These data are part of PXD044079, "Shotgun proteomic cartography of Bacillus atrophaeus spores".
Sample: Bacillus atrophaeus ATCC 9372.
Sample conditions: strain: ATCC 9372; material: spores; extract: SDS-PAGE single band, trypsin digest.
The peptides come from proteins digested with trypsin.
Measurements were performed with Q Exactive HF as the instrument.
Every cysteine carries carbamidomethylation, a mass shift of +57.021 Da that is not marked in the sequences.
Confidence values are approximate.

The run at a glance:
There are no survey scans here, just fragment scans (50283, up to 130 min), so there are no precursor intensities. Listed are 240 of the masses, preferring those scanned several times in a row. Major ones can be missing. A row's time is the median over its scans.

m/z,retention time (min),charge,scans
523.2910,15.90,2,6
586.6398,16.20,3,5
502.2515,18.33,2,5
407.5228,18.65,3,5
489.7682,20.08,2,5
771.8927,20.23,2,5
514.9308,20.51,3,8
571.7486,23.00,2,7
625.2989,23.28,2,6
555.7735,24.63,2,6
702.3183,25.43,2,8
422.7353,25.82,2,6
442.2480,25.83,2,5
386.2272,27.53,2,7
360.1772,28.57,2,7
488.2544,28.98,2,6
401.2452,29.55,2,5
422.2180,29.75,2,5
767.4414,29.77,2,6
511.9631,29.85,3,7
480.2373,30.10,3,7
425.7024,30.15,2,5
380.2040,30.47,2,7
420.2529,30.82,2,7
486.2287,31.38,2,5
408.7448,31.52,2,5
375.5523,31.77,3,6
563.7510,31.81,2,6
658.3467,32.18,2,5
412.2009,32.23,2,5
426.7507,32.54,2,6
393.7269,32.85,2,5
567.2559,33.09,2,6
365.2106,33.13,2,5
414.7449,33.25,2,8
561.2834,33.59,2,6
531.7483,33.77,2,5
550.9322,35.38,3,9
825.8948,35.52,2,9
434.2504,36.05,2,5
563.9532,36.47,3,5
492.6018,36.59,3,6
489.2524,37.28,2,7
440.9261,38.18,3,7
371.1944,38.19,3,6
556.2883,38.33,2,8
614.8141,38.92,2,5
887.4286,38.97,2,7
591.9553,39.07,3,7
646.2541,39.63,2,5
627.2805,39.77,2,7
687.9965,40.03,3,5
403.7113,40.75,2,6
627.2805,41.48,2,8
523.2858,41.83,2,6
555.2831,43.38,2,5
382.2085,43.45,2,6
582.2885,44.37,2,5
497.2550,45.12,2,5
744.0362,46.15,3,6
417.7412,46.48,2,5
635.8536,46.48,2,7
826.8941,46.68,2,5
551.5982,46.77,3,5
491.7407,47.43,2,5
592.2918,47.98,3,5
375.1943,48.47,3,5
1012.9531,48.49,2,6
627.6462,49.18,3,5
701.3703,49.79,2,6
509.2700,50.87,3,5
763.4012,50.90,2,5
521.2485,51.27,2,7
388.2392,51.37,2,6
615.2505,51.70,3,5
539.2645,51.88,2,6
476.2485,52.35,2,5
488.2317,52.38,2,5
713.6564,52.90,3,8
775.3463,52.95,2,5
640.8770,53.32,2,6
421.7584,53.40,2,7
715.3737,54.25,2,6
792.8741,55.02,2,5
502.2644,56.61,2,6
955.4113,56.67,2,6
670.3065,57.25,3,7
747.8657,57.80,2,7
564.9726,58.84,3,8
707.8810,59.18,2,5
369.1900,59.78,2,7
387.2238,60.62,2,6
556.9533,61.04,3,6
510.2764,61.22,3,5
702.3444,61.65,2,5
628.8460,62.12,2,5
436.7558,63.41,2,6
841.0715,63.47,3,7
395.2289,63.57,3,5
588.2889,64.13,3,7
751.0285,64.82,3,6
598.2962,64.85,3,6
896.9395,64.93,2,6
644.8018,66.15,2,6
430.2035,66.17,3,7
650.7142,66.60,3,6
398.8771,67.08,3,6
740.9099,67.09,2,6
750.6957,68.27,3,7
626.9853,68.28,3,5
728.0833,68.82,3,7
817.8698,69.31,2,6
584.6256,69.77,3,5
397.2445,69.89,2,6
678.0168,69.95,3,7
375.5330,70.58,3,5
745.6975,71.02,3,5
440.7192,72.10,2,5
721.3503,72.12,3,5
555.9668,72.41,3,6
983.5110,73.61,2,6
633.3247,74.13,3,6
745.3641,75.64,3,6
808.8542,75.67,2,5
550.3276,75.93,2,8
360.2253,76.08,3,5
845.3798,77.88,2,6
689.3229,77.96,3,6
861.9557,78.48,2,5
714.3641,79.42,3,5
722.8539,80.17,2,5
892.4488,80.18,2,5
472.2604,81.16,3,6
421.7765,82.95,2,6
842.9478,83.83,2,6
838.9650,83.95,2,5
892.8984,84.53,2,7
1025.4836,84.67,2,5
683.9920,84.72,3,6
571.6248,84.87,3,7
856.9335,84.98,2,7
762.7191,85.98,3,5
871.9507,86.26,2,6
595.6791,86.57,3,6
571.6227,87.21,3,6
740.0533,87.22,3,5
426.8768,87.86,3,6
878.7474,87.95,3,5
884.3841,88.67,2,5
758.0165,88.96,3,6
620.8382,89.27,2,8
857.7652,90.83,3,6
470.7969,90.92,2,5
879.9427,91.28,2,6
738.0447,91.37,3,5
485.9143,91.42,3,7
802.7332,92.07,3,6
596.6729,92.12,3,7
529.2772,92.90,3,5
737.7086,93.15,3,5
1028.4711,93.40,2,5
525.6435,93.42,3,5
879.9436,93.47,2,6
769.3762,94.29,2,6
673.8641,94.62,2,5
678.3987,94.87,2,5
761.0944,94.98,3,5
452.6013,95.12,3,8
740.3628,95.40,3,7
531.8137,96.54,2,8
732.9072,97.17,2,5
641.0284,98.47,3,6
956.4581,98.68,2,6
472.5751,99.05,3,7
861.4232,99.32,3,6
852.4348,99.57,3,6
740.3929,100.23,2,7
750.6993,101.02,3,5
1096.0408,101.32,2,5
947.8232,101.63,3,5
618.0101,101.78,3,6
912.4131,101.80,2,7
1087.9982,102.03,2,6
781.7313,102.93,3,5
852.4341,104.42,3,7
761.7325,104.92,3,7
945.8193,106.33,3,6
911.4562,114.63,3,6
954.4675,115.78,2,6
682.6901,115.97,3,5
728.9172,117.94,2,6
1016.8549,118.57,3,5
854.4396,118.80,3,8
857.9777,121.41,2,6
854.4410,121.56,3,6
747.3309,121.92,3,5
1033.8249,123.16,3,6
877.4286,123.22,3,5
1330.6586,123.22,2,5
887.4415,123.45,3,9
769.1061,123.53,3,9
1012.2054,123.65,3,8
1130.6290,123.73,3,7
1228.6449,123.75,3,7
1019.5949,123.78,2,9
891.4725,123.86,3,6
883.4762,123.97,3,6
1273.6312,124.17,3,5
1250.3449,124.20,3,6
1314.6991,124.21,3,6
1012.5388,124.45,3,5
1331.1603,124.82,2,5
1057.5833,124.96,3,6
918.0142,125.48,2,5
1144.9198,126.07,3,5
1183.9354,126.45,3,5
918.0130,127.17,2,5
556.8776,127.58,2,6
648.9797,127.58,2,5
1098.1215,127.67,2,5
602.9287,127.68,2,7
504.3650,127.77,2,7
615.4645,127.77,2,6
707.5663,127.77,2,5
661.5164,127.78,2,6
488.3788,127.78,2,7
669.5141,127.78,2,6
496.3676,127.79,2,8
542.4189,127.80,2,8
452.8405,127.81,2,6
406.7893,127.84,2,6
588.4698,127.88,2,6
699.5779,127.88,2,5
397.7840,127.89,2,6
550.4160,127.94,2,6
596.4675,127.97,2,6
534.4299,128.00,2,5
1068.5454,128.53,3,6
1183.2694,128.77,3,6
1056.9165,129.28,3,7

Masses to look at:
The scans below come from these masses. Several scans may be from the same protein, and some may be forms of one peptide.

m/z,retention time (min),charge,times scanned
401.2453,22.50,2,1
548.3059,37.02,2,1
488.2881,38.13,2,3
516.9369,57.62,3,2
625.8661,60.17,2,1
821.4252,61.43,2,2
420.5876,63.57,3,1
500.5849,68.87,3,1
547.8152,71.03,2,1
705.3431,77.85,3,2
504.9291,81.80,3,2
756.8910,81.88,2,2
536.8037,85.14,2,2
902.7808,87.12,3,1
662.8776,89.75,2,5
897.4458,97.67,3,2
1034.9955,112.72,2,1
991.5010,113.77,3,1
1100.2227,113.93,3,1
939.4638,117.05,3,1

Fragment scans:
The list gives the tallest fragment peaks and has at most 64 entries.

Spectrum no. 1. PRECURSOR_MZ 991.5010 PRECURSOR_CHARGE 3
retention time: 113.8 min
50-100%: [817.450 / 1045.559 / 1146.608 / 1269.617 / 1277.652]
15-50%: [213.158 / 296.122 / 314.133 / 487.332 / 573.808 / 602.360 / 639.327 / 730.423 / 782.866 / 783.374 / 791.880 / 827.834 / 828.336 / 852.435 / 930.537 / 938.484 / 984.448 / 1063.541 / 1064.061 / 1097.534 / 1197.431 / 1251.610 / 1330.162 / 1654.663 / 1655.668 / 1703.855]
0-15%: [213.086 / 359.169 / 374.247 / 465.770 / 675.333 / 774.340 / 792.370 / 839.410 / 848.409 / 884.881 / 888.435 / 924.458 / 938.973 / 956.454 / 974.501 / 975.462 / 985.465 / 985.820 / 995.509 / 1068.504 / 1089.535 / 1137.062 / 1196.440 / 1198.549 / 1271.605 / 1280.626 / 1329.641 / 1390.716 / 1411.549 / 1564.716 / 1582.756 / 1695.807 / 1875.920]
Interpreted peaks: y3 +AKR at 374.247, y4 +L at 487.332, y5 +D at 602.360, y6 +Q at 730.423, y7 +S at 817.450, y8 +L at 930.537, y8++ at 465.770, y9 +D at 1045.559, y10 +T at 1146.608, y10++ at 573.808, y11 +M at 1277.652, y11++ at 639.327, y12 +I at 1390.716, y15 +PDT at 1703.855, y15++ at 852.435, y17 +TA at 1875.920, y17++ at 938.484, y19++ +HI at 1063.541, y20++ +F at 1137.062, y24++ at 1329.641, b9 at 984.448, b10 +I at 1097.534, b12 +TA at 1269.617, b15 +PDT at 1582.756, b15++ at 791.880, b16 +I at 1695.807, b16++ at 848.409, b12-H2O at 1251.610, b13-NH3++ at 675.333, b15-H2O at 1564.716, b15-H2O++ at 782.866, b15-NH3++ at 783.374, b16-H2O++ at 839.410, a9 at 956.454, precursor-NH3+++ at 985.820, int PD at 213.086, int PDT-H2O at 296.122, int PDT at 314.133
Sequence: SNLGNDVFHITAPDTIMTDLSQDLAKR
Probability: 99%

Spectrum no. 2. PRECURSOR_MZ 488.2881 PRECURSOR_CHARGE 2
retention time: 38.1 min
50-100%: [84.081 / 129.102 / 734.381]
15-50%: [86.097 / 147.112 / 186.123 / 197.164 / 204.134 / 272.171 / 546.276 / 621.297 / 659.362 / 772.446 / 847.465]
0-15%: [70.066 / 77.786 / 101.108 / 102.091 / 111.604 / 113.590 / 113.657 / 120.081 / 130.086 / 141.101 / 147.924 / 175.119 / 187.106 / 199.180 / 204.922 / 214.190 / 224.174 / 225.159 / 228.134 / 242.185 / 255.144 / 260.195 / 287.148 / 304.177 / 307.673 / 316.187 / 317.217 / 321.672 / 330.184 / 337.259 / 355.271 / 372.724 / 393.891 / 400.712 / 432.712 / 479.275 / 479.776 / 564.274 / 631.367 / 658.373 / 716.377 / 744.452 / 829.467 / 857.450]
Interpreted peaks: y1 +R at 175.119, y2 +P at 272.171, y4 +YE at 564.274, y5 +G at 621.297, y6 +L at 734.381, y7 +I at 847.465, b2 +KI at 242.185, b3 +L at 355.271, y2-NH3 at 255.144, y6-H2O at 716.377, b2-H2O at 224.174, b2-NH3 at 225.159, b3-H2O at 337.259, a1 at 101.108, a2 at 214.190, precursor-H2O++ at 479.275, imm. P at 70.066, imm. K-NH3 at 84.081, imm. L/I at 86.097
Sequence: KILGYEPR
Probability: 90%
Further peaks fit a co-eluting peptide: FRQNLLGK, charge 2, m/z 488.29; its peaks: y1 at 147.112, y2 at 204.134, b2 at 304.177, y3 at 317.217, b4 at 546.276, b5 at 659.362, b6 at 772.446, b7 at 829.467

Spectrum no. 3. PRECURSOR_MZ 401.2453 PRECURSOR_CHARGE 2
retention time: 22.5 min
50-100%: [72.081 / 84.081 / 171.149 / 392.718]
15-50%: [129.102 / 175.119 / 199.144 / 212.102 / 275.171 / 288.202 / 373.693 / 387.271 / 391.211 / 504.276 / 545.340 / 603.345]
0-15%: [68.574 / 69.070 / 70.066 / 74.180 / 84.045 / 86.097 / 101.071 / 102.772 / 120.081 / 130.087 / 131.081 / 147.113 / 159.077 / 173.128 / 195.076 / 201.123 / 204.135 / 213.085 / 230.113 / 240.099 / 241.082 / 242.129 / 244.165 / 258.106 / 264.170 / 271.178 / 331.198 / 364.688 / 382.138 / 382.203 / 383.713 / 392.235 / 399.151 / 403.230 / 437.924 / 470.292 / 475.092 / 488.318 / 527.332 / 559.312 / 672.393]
Interpreted peaks: y1 +K at 147.113, y2 +G at 204.135, y3 +A at 275.171, y5 +GA at 403.230, y6 +T at 504.276, y7 +V at 603.345, b2 +VV at 199.144, y1-H2O at 129.102, y1-NH3 at 130.087, a2 at 171.149, precursor-H2O++ at 392.235, int TGA-H2O at 212.102, int TGA at 230.113, imm. V at 72.081, imm. K-NH3 at 84.081
Sequence: VVVTGAAGK
Probability: 99%

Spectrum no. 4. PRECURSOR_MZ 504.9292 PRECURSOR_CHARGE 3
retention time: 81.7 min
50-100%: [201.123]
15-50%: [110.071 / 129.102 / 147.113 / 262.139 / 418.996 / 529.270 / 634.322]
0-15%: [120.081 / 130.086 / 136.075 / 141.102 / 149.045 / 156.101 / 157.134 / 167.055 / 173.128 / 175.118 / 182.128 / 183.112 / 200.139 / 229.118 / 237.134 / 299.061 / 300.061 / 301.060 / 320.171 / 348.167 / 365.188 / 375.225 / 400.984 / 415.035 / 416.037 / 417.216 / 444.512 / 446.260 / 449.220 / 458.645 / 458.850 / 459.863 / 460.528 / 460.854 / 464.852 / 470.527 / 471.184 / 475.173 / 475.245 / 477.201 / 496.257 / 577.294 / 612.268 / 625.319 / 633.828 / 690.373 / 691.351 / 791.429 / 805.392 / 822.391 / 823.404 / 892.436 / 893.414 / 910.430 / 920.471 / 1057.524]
Interpreted peaks: y1 +K at 147.113, y2 +D at 262.139, y3 +I at 375.225, y4 +A at 446.260, y5 +M at 577.294, y6 +L at 690.373, y7 +T at 791.429, y8 +E at 920.471, y9 +H at 1057.524, y9++ at 529.270, b2 +DI at 229.118, b7 at 823.404, y1-H2O at 129.102, y1-NH3 at 130.086, y11-H2O++ at 633.828, y11-NH3++ at 634.322, b7-H2O at 805.392, a2 at 201.123, int VH at 237.134, int TLMA at 417.216, imm. H at 110.071
Sequence: DIQVHETLMAIDK
Probability: 99%

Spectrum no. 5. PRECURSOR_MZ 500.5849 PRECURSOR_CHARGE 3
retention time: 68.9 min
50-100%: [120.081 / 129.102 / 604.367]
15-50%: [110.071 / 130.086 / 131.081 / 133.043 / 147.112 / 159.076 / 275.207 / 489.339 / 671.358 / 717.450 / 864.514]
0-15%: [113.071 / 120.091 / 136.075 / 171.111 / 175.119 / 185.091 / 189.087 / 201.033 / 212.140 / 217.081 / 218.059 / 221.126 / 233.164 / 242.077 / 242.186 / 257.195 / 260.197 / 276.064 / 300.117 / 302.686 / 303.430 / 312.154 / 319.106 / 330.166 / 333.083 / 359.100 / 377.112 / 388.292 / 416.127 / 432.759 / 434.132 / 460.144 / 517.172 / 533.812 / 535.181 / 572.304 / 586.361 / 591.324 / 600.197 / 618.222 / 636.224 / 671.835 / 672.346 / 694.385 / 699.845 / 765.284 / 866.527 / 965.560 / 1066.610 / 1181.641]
Interpreted peaks: y1 +K at 147.112, y2 +K at 275.207, y3 +I at 388.292, y4 +T at 489.339, y5 +D at 604.367, y5++ at 302.686, y6 +L at 717.450, y7 +F at 864.514, y7++ at 432.759, y8 +T at 965.560, y9 +T at 1066.610, y9++ at 533.812, y10 +D at 1181.641, y10++ at 591.324, y12++ +GC at 699.845, b2 +TG at 159.076, b3 +C at 319.106, b4 +D at 434.132, b5 +T at 535.181, b6 +T at 636.224, y1-H2O at 129.102, y1-NH3 at 130.086, y2-H2O at 257.195, y5-H2O at 586.361, b4-H2O at 416.127, b5-H2O at 517.172, b6-H2O at 618.222, b7-H2O at 765.284, a2 at 131.081, int DT-CO at 189.087, int DT at 217.081, int GC at 218.059, int IK at 242.186, int CD at 276.064, int LDT-H2O at 312.154, int LDT at 330.166, int GCD at 333.083, int CDT-H2O at 359.100, int CDT at 377.112, imm. F at 120.081, imm. C(cam) at 133.043
Sequence: TGCDTTFLDTIKK
Probability: 99%

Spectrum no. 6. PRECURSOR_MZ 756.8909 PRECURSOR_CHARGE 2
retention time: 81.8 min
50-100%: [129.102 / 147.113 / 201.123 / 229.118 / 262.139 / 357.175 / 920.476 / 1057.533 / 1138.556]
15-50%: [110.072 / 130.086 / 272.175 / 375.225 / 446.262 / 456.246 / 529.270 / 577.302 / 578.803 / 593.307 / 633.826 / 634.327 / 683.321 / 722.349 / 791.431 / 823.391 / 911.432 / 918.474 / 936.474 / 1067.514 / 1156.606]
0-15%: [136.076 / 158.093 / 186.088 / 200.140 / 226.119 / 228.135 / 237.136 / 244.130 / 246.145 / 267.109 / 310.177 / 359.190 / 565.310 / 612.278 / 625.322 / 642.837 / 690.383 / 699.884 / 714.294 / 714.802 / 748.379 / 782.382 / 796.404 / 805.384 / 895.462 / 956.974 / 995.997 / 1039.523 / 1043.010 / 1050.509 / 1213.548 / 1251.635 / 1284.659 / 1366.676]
The same neutral mass as scan 4, in a different charge state and at about the same time. The peaks in common include scan 4's y3, y4, y5, y6, y7, y8, y9 and y9++.
Interpreted peaks: y1 +K at 147.113, y2 +D at 262.139, y3 +I at 375.225, y4 +A at 446.262, y5 +M at 577.302, y6 +L at 690.383, y7 +T at 791.431, y8 +E at 920.476, y9 +H at 1057.533, y9++ at 529.270, y10 +V at 1156.606, y10++ at 578.803, y11 +Q at 1284.659, y11++ at 642.837, b2 +DI at 229.118, b3 +Q at 357.175, b4 +V at 456.246, b5 +H at 593.307, b6 +E at 722.349, b7 +T at 823.391, b8 +L at 936.474, b9 +M at 1067.514, b10 +A at 1138.556, b11 +I at 1251.635, b12 +D at 1366.676, y1-H2O at 129.102, y1-NH3 at 130.086, y2-H2O at 244.130, y9-H2O at 1039.523, y11-H2O++ at 633.826, y11-NH3++ at 634.327, b7-H2O at 805.384, b8-H2O at 918.474, b9-NH3 at 1050.509, a2 at 201.123, a5 at 565.310, precursor-NH3++ at 748.379, int QV-CO at 200.140, int QV at 228.135, int VH at 237.136, int HE at 267.109, imm. H at 110.072
Sequence: DIQVHETLMAIDK
Probability: 99%

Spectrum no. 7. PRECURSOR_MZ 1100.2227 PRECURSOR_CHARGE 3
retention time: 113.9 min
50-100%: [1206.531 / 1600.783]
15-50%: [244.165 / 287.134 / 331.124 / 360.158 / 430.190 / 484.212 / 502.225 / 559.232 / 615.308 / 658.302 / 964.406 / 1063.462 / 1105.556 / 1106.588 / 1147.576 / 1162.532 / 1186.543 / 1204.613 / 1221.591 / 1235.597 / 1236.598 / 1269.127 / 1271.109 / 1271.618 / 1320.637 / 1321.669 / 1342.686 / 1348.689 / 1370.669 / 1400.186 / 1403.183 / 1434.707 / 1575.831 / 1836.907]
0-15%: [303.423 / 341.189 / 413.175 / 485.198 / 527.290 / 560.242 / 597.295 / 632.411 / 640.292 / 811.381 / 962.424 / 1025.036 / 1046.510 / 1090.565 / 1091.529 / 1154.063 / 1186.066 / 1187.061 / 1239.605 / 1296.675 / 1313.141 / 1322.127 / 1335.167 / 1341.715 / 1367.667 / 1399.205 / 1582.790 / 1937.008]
Interpreted peaks: y2 +PK at 244.165, y5 +FKI at 632.411, y9 at 1106.588, y11 +LE at 1348.689, y13 +NI at 1575.831, y17++ at 1025.036, y18++ +M at 1090.565, y19++ +N at 1147.576, y20++ +N at 1204.613, y21++ +E at 1269.127, y22++ +F at 1342.686, y23++ +I at 1399.205, y24++ +A at 1434.707, b5 at 502.225, b6 +I at 615.308, b4-H2O at 413.175, b5-H2O at 484.212, b5-NH3 at 485.198, b6-H2O at 597.295, int SQA at 287.134
Sequence: NTSQAIFENNMLVNFNILEACKDFKIPK
Probability: 90%

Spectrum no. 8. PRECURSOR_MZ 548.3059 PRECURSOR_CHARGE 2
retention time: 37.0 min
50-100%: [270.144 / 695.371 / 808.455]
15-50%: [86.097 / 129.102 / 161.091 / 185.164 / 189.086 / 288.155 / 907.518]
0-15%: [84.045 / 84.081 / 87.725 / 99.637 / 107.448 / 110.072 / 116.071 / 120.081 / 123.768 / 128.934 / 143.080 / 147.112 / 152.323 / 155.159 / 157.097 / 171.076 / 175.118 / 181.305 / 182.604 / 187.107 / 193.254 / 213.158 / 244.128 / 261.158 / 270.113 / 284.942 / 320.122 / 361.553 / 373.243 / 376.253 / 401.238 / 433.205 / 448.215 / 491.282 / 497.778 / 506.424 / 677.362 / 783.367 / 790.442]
Interpreted peaks: y1 +K at 147.112, y3 +KT at 376.253, y4 +D at 491.282, y6 +FG at 695.371, y7 +I at 808.455, y8 +V at 907.518, y9++ +S at 497.778, b2 +TS at 189.086, b3 +V at 288.155, b4 +I at 401.238, y1-H2O at 129.102, y6-H2O at 677.362, y7-H2O at 790.442, b2-H2O at 171.076, b3-H2O at 270.144, a2 at 161.091, a4 at 373.243, int VI-CO at 185.164, int SV at 187.107, int VI at 213.158, int DK at 244.128, int IF at 261.158, int FGD at 320.122, int IFGD at 433.205, int FGDK at 448.215, imm. K-NH3 at 84.081, imm. L/I at 86.097, imm. F at 120.081
Sequence: TSVIFGDKTK
Probability: 99%

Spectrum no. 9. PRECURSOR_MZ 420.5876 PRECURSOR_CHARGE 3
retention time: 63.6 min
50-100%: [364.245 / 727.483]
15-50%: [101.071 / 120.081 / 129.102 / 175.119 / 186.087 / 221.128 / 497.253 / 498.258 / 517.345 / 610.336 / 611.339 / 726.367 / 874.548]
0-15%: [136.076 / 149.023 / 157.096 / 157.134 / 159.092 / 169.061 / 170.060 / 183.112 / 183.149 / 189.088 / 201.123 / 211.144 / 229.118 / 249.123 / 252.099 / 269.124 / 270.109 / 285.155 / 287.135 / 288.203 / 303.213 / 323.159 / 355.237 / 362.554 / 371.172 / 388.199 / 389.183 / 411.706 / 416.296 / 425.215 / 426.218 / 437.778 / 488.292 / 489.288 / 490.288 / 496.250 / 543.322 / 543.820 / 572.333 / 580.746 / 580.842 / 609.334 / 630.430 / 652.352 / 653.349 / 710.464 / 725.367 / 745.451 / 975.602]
Interpreted peaks: y1 +R at 175.119, y2 +K at 303.213, y3 +I at 416.296, y4 +T at 517.345, y5 +L at 630.430, y6 +P at 727.483, y6++ at 364.245, y7 +F at 874.548, y7++ at 437.778, y8 +T at 975.602, y10++ +GQ at 580.842, b2 +VG at 157.096, b3 +Q at 285.155, b10++ at 543.322, y6-NH3 at 710.464, y6-H2O++ at 355.237, y9-NH3++ at 543.820, y10-NH3++ at 572.333, a2 at 129.102, int PL-CO at 183.149, int GQ at 186.087, int PL at 211.144, int TF-CO at 221.128, int TF at 249.123, int GQT-H2O at 269.124, int GQT at 287.135, imm. Q at 101.071, imm. F at 120.081
Sequence: VGQTFPLTIKR
Probability: 99%

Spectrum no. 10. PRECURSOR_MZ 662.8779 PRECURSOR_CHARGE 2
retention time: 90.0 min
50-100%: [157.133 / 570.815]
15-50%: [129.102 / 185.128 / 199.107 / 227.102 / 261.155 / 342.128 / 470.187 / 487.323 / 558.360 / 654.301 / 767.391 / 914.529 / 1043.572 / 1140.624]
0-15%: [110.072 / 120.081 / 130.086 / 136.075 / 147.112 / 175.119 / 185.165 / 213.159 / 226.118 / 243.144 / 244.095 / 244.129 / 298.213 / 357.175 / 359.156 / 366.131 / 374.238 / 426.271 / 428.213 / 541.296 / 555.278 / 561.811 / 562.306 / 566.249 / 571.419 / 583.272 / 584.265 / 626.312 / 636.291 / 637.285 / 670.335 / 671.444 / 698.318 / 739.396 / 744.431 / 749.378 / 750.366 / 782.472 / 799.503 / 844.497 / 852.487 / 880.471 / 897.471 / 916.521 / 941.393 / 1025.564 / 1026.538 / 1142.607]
Interpreted peaks: y1 +K at 147.112, y2 +N at 261.155, y3 +I at 374.238, y4 +L at 487.323, y5 +A at 558.360, y6 +L at 671.444, y7 +Q at 799.503, y8 +D at 914.529, y9 +E at 1043.572, y10 +P at 1140.624, y10++ at 570.815, b2 +AL at 185.128, b7 at 767.391, y1-H2O at 129.102, y1-NH3 at 130.086, y2-H2O at 243.144, y2-NH3 at 244.129, y7-NH3 at 782.472, y9-H2O at 1025.564, y9-NH3 at 1026.538, y10-H2O++ at 561.811, y10-NH3++ at 562.306, b6-NH3 at 637.285, b7-H2O at 749.378, b7-NH3 at 750.366, a2 at 157.133, a7 at 739.396, int PE-CO at 199.107, int PE at 227.102, int LAL at 298.213, int PED at 342.128, int DQL at 357.175, int QLAL at 426.271, int DQLA at 428.213, int PEDQ at 470.187, int PEDQL at 583.272
Sequence: ALPEDQLALINK
Probability: 99%

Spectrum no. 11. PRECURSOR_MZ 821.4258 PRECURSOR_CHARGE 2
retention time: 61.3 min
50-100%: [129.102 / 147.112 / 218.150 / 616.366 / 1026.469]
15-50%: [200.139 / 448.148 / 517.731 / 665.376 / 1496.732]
Interpreted peaks: y1 +K at 147.112, y2 +A at 218.150, y6 at 616.366, b5 at 665.376, y1-H2O at 129.102, y2-H2O at 200.139
Sequence: RFVYVSCNPSTLAK
Probability: 90%

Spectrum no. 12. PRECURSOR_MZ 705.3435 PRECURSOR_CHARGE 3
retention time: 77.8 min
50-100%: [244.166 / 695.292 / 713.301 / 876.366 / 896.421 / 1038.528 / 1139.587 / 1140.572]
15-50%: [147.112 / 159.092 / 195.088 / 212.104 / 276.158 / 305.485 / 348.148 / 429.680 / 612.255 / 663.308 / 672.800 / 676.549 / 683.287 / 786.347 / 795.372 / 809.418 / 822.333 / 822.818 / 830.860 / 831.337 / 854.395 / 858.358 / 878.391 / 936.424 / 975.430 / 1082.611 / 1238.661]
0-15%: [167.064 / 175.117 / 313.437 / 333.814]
Interpreted peaks: y1 +K at 147.112, y2 +P at 244.166, y6 at 809.418, y9 +GTA at 1038.528, y10 +T at 1139.587, y11 +V at 1238.661, b2 +HG at 195.088, b6 at 612.255, b7 +T at 713.301, b8 +Y at 876.366, b9 +V at 975.430, b15++ at 786.347, b7-H2O at 695.292, b7-H2O++ at 348.148, b8-H2O at 858.358, b8-H2O++ at 429.680, imm. W at 159.092
Sequence: HGMTNATYVTGTAEHWLPK
Probability: 99%

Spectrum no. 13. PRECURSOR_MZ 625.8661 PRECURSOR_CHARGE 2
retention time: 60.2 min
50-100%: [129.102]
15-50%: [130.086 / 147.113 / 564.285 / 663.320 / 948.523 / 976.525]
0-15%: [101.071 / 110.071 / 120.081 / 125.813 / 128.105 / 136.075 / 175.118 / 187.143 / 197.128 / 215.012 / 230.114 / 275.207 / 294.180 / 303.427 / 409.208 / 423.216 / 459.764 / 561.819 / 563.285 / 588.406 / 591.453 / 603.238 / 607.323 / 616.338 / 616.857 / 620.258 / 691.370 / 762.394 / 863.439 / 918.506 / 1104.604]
Interpreted peaks: y1 +K at 147.113, y2 +K at 275.207, y5 +VTL at 588.406, b5 at 663.320, b6 +V at 762.394, b7 +T at 863.439, b8 +L at 976.525, b9 +K at 1104.604, y1-H2O at 129.102, y1-NH3 at 130.086, b7-H2O++ at 423.216, a8 at 948.523, precursor-H2O++ at 616.857, imm. F at 120.081
Sequence: RFFPDVTLKK
Probability: 99%

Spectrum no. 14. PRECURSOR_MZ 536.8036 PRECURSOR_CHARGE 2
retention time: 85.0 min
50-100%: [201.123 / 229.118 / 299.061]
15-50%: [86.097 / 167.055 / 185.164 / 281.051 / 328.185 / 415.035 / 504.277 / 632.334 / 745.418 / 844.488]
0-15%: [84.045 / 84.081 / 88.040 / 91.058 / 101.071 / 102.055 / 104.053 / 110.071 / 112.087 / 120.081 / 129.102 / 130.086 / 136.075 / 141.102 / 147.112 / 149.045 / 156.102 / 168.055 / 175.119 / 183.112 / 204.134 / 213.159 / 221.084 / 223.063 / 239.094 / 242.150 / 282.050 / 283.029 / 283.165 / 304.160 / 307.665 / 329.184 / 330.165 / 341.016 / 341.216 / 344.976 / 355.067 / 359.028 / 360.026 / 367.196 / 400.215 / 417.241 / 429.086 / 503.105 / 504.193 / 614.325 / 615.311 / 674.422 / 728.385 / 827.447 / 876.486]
Interpreted peaks: y1 +R at 175.119, y2 +E at 304.160, y3 +L at 417.241, y4 +S at 504.277, y5 +Q at 632.334, y6 +I at 745.418, y7 +V at 844.488, b2 +DI at 229.118, b3 +V at 328.185, y3-NH3 at 400.215, y5-H2O at 614.325, y5-NH3 at 615.311, y5-H2O++ at 307.665, y6-NH3 at 728.385, a1 at 88.040, a2 at 201.123, int IV-CO at 185.164, int IV at 213.159, int IQ at 242.150, int SLE at 330.165, int VIQ at 341.216, imm. E-H2O at 84.045, imm. L/I at 86.097, imm. Q at 101.071, imm. E at 102.055, imm. R-NH3 at 112.087
Sequence: DIVIQSLER
Probability: 99%

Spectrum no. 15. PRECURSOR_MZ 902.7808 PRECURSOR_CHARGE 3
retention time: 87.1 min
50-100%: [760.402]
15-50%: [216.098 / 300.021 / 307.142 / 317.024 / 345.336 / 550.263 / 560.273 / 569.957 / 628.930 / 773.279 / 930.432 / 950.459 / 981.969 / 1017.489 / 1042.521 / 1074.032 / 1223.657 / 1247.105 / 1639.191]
Interpreted peaks: y2 +CK at 307.142, y4 +KD at 550.263, y6 +PI at 760.402, y10 at 1223.657, y17++ at 981.969, y18++ +A at 1017.489, y19++ +I at 1074.032, b2 +SQ at 216.098, b6 at 560.273
Sequence: SQSGSIIAGLYGM(+15.99)DSHNIVPIKDCK
Probability: 90%

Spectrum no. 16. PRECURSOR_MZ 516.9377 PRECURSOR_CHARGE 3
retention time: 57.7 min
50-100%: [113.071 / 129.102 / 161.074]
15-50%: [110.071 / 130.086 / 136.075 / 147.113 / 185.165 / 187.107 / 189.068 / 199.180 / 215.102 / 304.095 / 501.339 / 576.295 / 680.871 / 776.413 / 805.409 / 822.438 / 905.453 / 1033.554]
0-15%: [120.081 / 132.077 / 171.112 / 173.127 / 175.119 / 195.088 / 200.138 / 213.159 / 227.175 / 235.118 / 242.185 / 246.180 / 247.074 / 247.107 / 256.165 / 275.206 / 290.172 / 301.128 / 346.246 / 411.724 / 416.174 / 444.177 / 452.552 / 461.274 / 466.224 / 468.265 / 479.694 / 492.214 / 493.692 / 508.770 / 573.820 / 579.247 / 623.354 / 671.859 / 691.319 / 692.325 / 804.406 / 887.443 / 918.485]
Interpreted peaks: y1 +K at 147.113, y2 +K at 275.206, y3 +A at 346.246, y4 +D at 461.274, y5 +D at 576.295, y7 +SI at 776.413, y8 +E at 905.453, y9 +K at 1033.554, y10++ +I at 573.820, y11++ +V at 623.354, y12++ +D at 680.871, b2 +GM at 189.068, b3 +D at 304.095, y1-H2O at 129.102, y1-NH3 at 130.086, y8-H2O at 887.443, y9-NH3++ at 508.770, y12-H2O++ at 671.859, a2 at 161.074
Sequence: GMDVIKESIDDAKK
Probability: 99%

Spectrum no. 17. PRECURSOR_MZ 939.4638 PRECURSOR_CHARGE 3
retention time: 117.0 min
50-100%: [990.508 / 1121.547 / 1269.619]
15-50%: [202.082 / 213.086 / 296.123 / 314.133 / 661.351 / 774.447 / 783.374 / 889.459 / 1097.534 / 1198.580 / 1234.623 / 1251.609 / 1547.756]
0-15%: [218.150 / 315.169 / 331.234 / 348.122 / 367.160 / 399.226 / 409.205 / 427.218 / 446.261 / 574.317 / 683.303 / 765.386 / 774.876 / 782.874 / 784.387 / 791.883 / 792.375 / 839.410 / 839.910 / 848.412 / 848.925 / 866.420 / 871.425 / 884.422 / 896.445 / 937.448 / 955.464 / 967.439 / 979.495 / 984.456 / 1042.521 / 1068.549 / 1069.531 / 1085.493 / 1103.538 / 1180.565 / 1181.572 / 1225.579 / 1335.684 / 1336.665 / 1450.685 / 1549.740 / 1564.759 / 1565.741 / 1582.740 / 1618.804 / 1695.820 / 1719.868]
Compared with scan 1, the neutral mass is about 156.11 Da lighter. Recurring here: scan 1's b9, b10, b12, b15, b15++, b16 and b16++. Moved by the same mass: scan 1's y6 to 574.317 (y5 here), y7 to 661.351 (y6 here), y9 to 889.459 (y8 here), y10 to 990.508 (y9 here), y11 to 1121.547 (y10 here).
Interpreted peaks: y2 +AK at 218.150, y3 +L at 331.234, y4 +D at 446.261, y5 +Q at 574.317, y6 +S at 661.351, y7 +L at 774.447, y8 +D at 889.459, y9 +T at 990.508, y10 +M at 1121.547, y11 +I at 1234.623, y12 +T at 1335.684, y13 +D at 1450.685, y14 +P at 1547.756, y15 +A at 1618.804, y16 +T at 1719.868, y23++ at 1251.609, b2 +SN at 202.082, b3 +L at 315.169, b9 at 984.456, b10 +I at 1097.534, b11 +T at 1198.580, b12 +A at 1269.619, b15 +PDT at 1582.740, b15++ at 791.883, b16 +I at 1695.820, b16++ at 848.412, y10-H2O at 1103.538, y14-H2O++ at 765.386, b7-NH3 at 683.303, b9-NH3 at 967.439, b11-H2O at 1180.565, b11-NH3 at 1181.572, b15-H2O at 1564.759, b15-NH3 at 1565.741, b15-H2O++ at 782.874, b15-NH3++ at 783.374, b16-H2O++ at 839.410, b16-NH3++ at 839.910, b18-H2O++ at 955.464, b20-H2O++ at 1069.531, int PD at 213.086, int PDT-H2O at 296.123, int PDT at 314.133, int MTD at 348.122, int PDTI at 427.218
Sequence: SNLGNDVFHITAPDTIMTDLSQDLAK
Probability: 99%

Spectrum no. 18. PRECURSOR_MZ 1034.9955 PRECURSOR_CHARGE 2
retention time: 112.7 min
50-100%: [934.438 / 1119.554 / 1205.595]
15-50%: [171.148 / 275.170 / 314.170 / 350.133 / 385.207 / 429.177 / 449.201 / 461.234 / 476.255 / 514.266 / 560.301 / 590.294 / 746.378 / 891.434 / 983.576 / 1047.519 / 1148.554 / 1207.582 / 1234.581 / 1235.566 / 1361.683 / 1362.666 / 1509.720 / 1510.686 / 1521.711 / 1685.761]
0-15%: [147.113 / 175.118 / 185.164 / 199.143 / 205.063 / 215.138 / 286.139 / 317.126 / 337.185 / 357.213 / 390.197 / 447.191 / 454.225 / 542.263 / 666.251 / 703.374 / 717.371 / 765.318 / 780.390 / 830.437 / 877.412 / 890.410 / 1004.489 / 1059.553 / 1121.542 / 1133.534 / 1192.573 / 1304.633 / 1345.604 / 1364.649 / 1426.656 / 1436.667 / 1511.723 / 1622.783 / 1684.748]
Interpreted peaks: y1 +K at 147.113, y3 +GA at 275.170, y4 +D at 390.197, y5 +A at 461.234, y6 +V at 560.301, y7 +W at 746.378, y8 +M at 877.412, y9 +G at 934.438, y10 +I at 1047.519, y12 +GT at 1205.595, y14 +GV at 1361.683, y15 +C at 1521.711, b2 +VV at 199.143, b3 +D at 314.170, b4 +A at 385.207, b7 +YCG at 765.318, b12 at 1192.573, a2 at 171.148, a4 at 357.213, int TI at 215.138, int VDA at 286.139, int CGV at 317.126, int DAY at 350.133, int VDAY at 449.201
Sequence: VVDAYCGVGTIGMWVADGAK
Probability: 99%

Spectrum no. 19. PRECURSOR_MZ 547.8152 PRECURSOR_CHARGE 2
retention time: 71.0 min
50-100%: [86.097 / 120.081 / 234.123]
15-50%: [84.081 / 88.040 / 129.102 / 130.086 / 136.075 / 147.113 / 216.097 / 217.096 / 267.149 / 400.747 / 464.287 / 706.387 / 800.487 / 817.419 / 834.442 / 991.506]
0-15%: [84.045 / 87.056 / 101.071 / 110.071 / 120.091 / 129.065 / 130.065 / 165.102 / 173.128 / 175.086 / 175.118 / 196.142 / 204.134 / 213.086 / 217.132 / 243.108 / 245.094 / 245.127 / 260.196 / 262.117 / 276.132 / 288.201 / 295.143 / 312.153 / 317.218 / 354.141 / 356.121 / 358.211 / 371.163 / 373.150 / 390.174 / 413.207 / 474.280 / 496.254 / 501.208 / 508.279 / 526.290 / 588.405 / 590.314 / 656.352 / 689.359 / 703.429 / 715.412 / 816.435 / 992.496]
Interpreted peaks: y1 +K at 147.113, y5 at 588.405, y6 +D at 703.429, y7 +P at 800.487, y7++ at 400.747, y8++ +F at 474.280, b2 +FF at 295.143, y1-H2O at 129.102, y1-NH3 at 130.086, a2 at 267.149, int PDV at 312.153, int PDVTL at 526.290, imm. K-NH3 at 84.081, imm. L/I at 86.097, imm. D at 88.040, imm. F at 120.081
Sequence: FFPDVTLKK
Probability: 98%
Further peaks fit a co-eluting peptide: NFQNQFGLK, charge 2, m/z 548.28; its peaks: y2 at 260.196, b2 at 262.117, y3 at 317.218, b3 at 390.174, y4 at 464.287, y6 at 706.387, y7 at 834.442

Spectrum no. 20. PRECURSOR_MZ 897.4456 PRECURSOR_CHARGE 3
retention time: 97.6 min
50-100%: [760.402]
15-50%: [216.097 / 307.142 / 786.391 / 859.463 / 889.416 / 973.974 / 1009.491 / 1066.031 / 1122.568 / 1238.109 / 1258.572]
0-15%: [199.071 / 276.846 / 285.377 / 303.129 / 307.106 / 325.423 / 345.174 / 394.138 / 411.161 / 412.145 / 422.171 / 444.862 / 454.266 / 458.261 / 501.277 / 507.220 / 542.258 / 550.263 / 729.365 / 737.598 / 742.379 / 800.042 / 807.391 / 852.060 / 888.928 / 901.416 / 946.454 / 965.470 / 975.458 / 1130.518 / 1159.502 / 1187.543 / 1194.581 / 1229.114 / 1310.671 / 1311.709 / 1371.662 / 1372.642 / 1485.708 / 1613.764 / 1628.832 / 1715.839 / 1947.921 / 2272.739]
Relative to scan 15, this peptide measures about 16.01 Da lighter. The peaks in common include scan 15's b2, y2, y4 and y6. Shifted by that mass, divided by the ion's charge: scan 15's y17++ to 973.974, y18++ to 1009.491, y19++ to 1066.031.
Interpreted peaks: y2 +CK at 307.142, y3 +D at 422.171, y4 +K at 550.263, y6 +PI at 760.402, y7 +V at 859.463, y11 at 1310.671, y14 +GMD at 1613.764, y14++ at 807.391, y15++ +Y at 888.928, y17++ +GL at 973.974, y18++ +A at 1009.491, y19++ +I at 1066.031, y20++ +I at 1122.568, y23++ +SGS at 1238.109, b2 +SQ at 216.097, b3 +S at 303.129, y6-H2O at 742.379, y17-NH3++ at 965.470, y23-H2O++ at 1229.114, b2-NH3 at 199.071, b6-H2O at 542.258, int SGSI at 345.174, int PIKD at 454.266
Sequence: SQSGSIIAGLYGMDSHNIVPIKDCK
Probability: 99%

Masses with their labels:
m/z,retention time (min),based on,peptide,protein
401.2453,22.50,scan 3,VVVTGAAGK,NAD-dependent epimerase/dehydratase (A0ABN3Z690)
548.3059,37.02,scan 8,TSVIFGDKTK,RNA methyltransferase (A0ABM5LU84)
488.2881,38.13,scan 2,KILGYEPR,NAD-dependent epimerase/dehydratase (A0ABN3Z690)
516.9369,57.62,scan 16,GMDVIKESIDDAKK,RNA methyltransferase (A0ABM5LU84)
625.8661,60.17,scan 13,RFFPDVTLKK,NAD-dependent epimerase/dehydratase (A0ABN3Z690)
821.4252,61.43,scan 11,RFVYVSCNPSTLAK,RNA methyltransferase (A0ABM5LU84)
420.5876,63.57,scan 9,VGQTFPLTIKR,RNA methyltransferase (A0ABM5LU84)
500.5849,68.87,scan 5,TGCDTTFLDTIKK,RNA methyltransferase (A0ABM5LU84)
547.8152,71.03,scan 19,FFPDVTLKK,NAD-dependent epimerase/dehydratase (A0ABN3Z690)
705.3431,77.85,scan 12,HGMTNATYVTGTAEHWLPK,RNA methyltransferase (A0ABM5LU84)
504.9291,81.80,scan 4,DIQVHETLMAIDK,NAD-dependent epimerase/dehydratase (A0ABN3Z690)
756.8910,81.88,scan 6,DIQVHETLMAIDK,NAD-dependent epimerase/dehydratase (A0ABN3Z690)
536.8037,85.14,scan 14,DIVIQSLER,RNA methyltransferase (A0ABM5LU84)
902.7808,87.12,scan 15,SQSGSIIAGLYGM(+15.99)DSHNIVPIKDCK,RNA methyltransferase (A0ABM5LU84)
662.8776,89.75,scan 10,ALPEDQLALINK,NAD-dependent epimerase/dehydratase (A0ABN3Z690)
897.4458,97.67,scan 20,SQSGSIIAGLYGMDSHNIVPIKDCK,RNA methyltransferase (A0ABM5LU84)
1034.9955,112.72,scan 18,VVDAYCGVGTIGMWVADGAK,RNA methyltransferase (A0ABM5LU84)
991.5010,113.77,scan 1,SNLGNDVFHITAPDTIMTDLSQDLAKR,NAD-dependent epimerase/dehydratase (A0ABN3Z690)
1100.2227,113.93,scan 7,NTSQAIFENNMLVNFNILEACKDFKIPK,NAD-dependent epimerase/dehydratase (A0ABN3Z690)
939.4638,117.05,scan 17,SNLGNDVFHITAPDTIMTDLSQDLAK,NAD-dependent epimerase/dehydratase (A0ABN3Z690)

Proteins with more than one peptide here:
- Scans 1, 2, 3, 4, 6, 7, 10, 13, 17 and 19: 9 peptides of NAD-dependent epimerase/dehydratase (BATR1942_02400, A0ABN3Z690). These scans cover residues 26-34, 99-126, 238-286, 289-296 and 311-322 of its 324 residues.
- Scans 5, 8, 9, 11, 12, 14, 15, 16, 18 and 20: 9 peptides of RNA methyltransferase (BATR1942_01625, A0ABM5LU84). These scans cover residues 14-24, 107-115, 149-173, 261-270, 321-340, 344-357, 362-380, 398-410 and 415-428 of its 466 residues.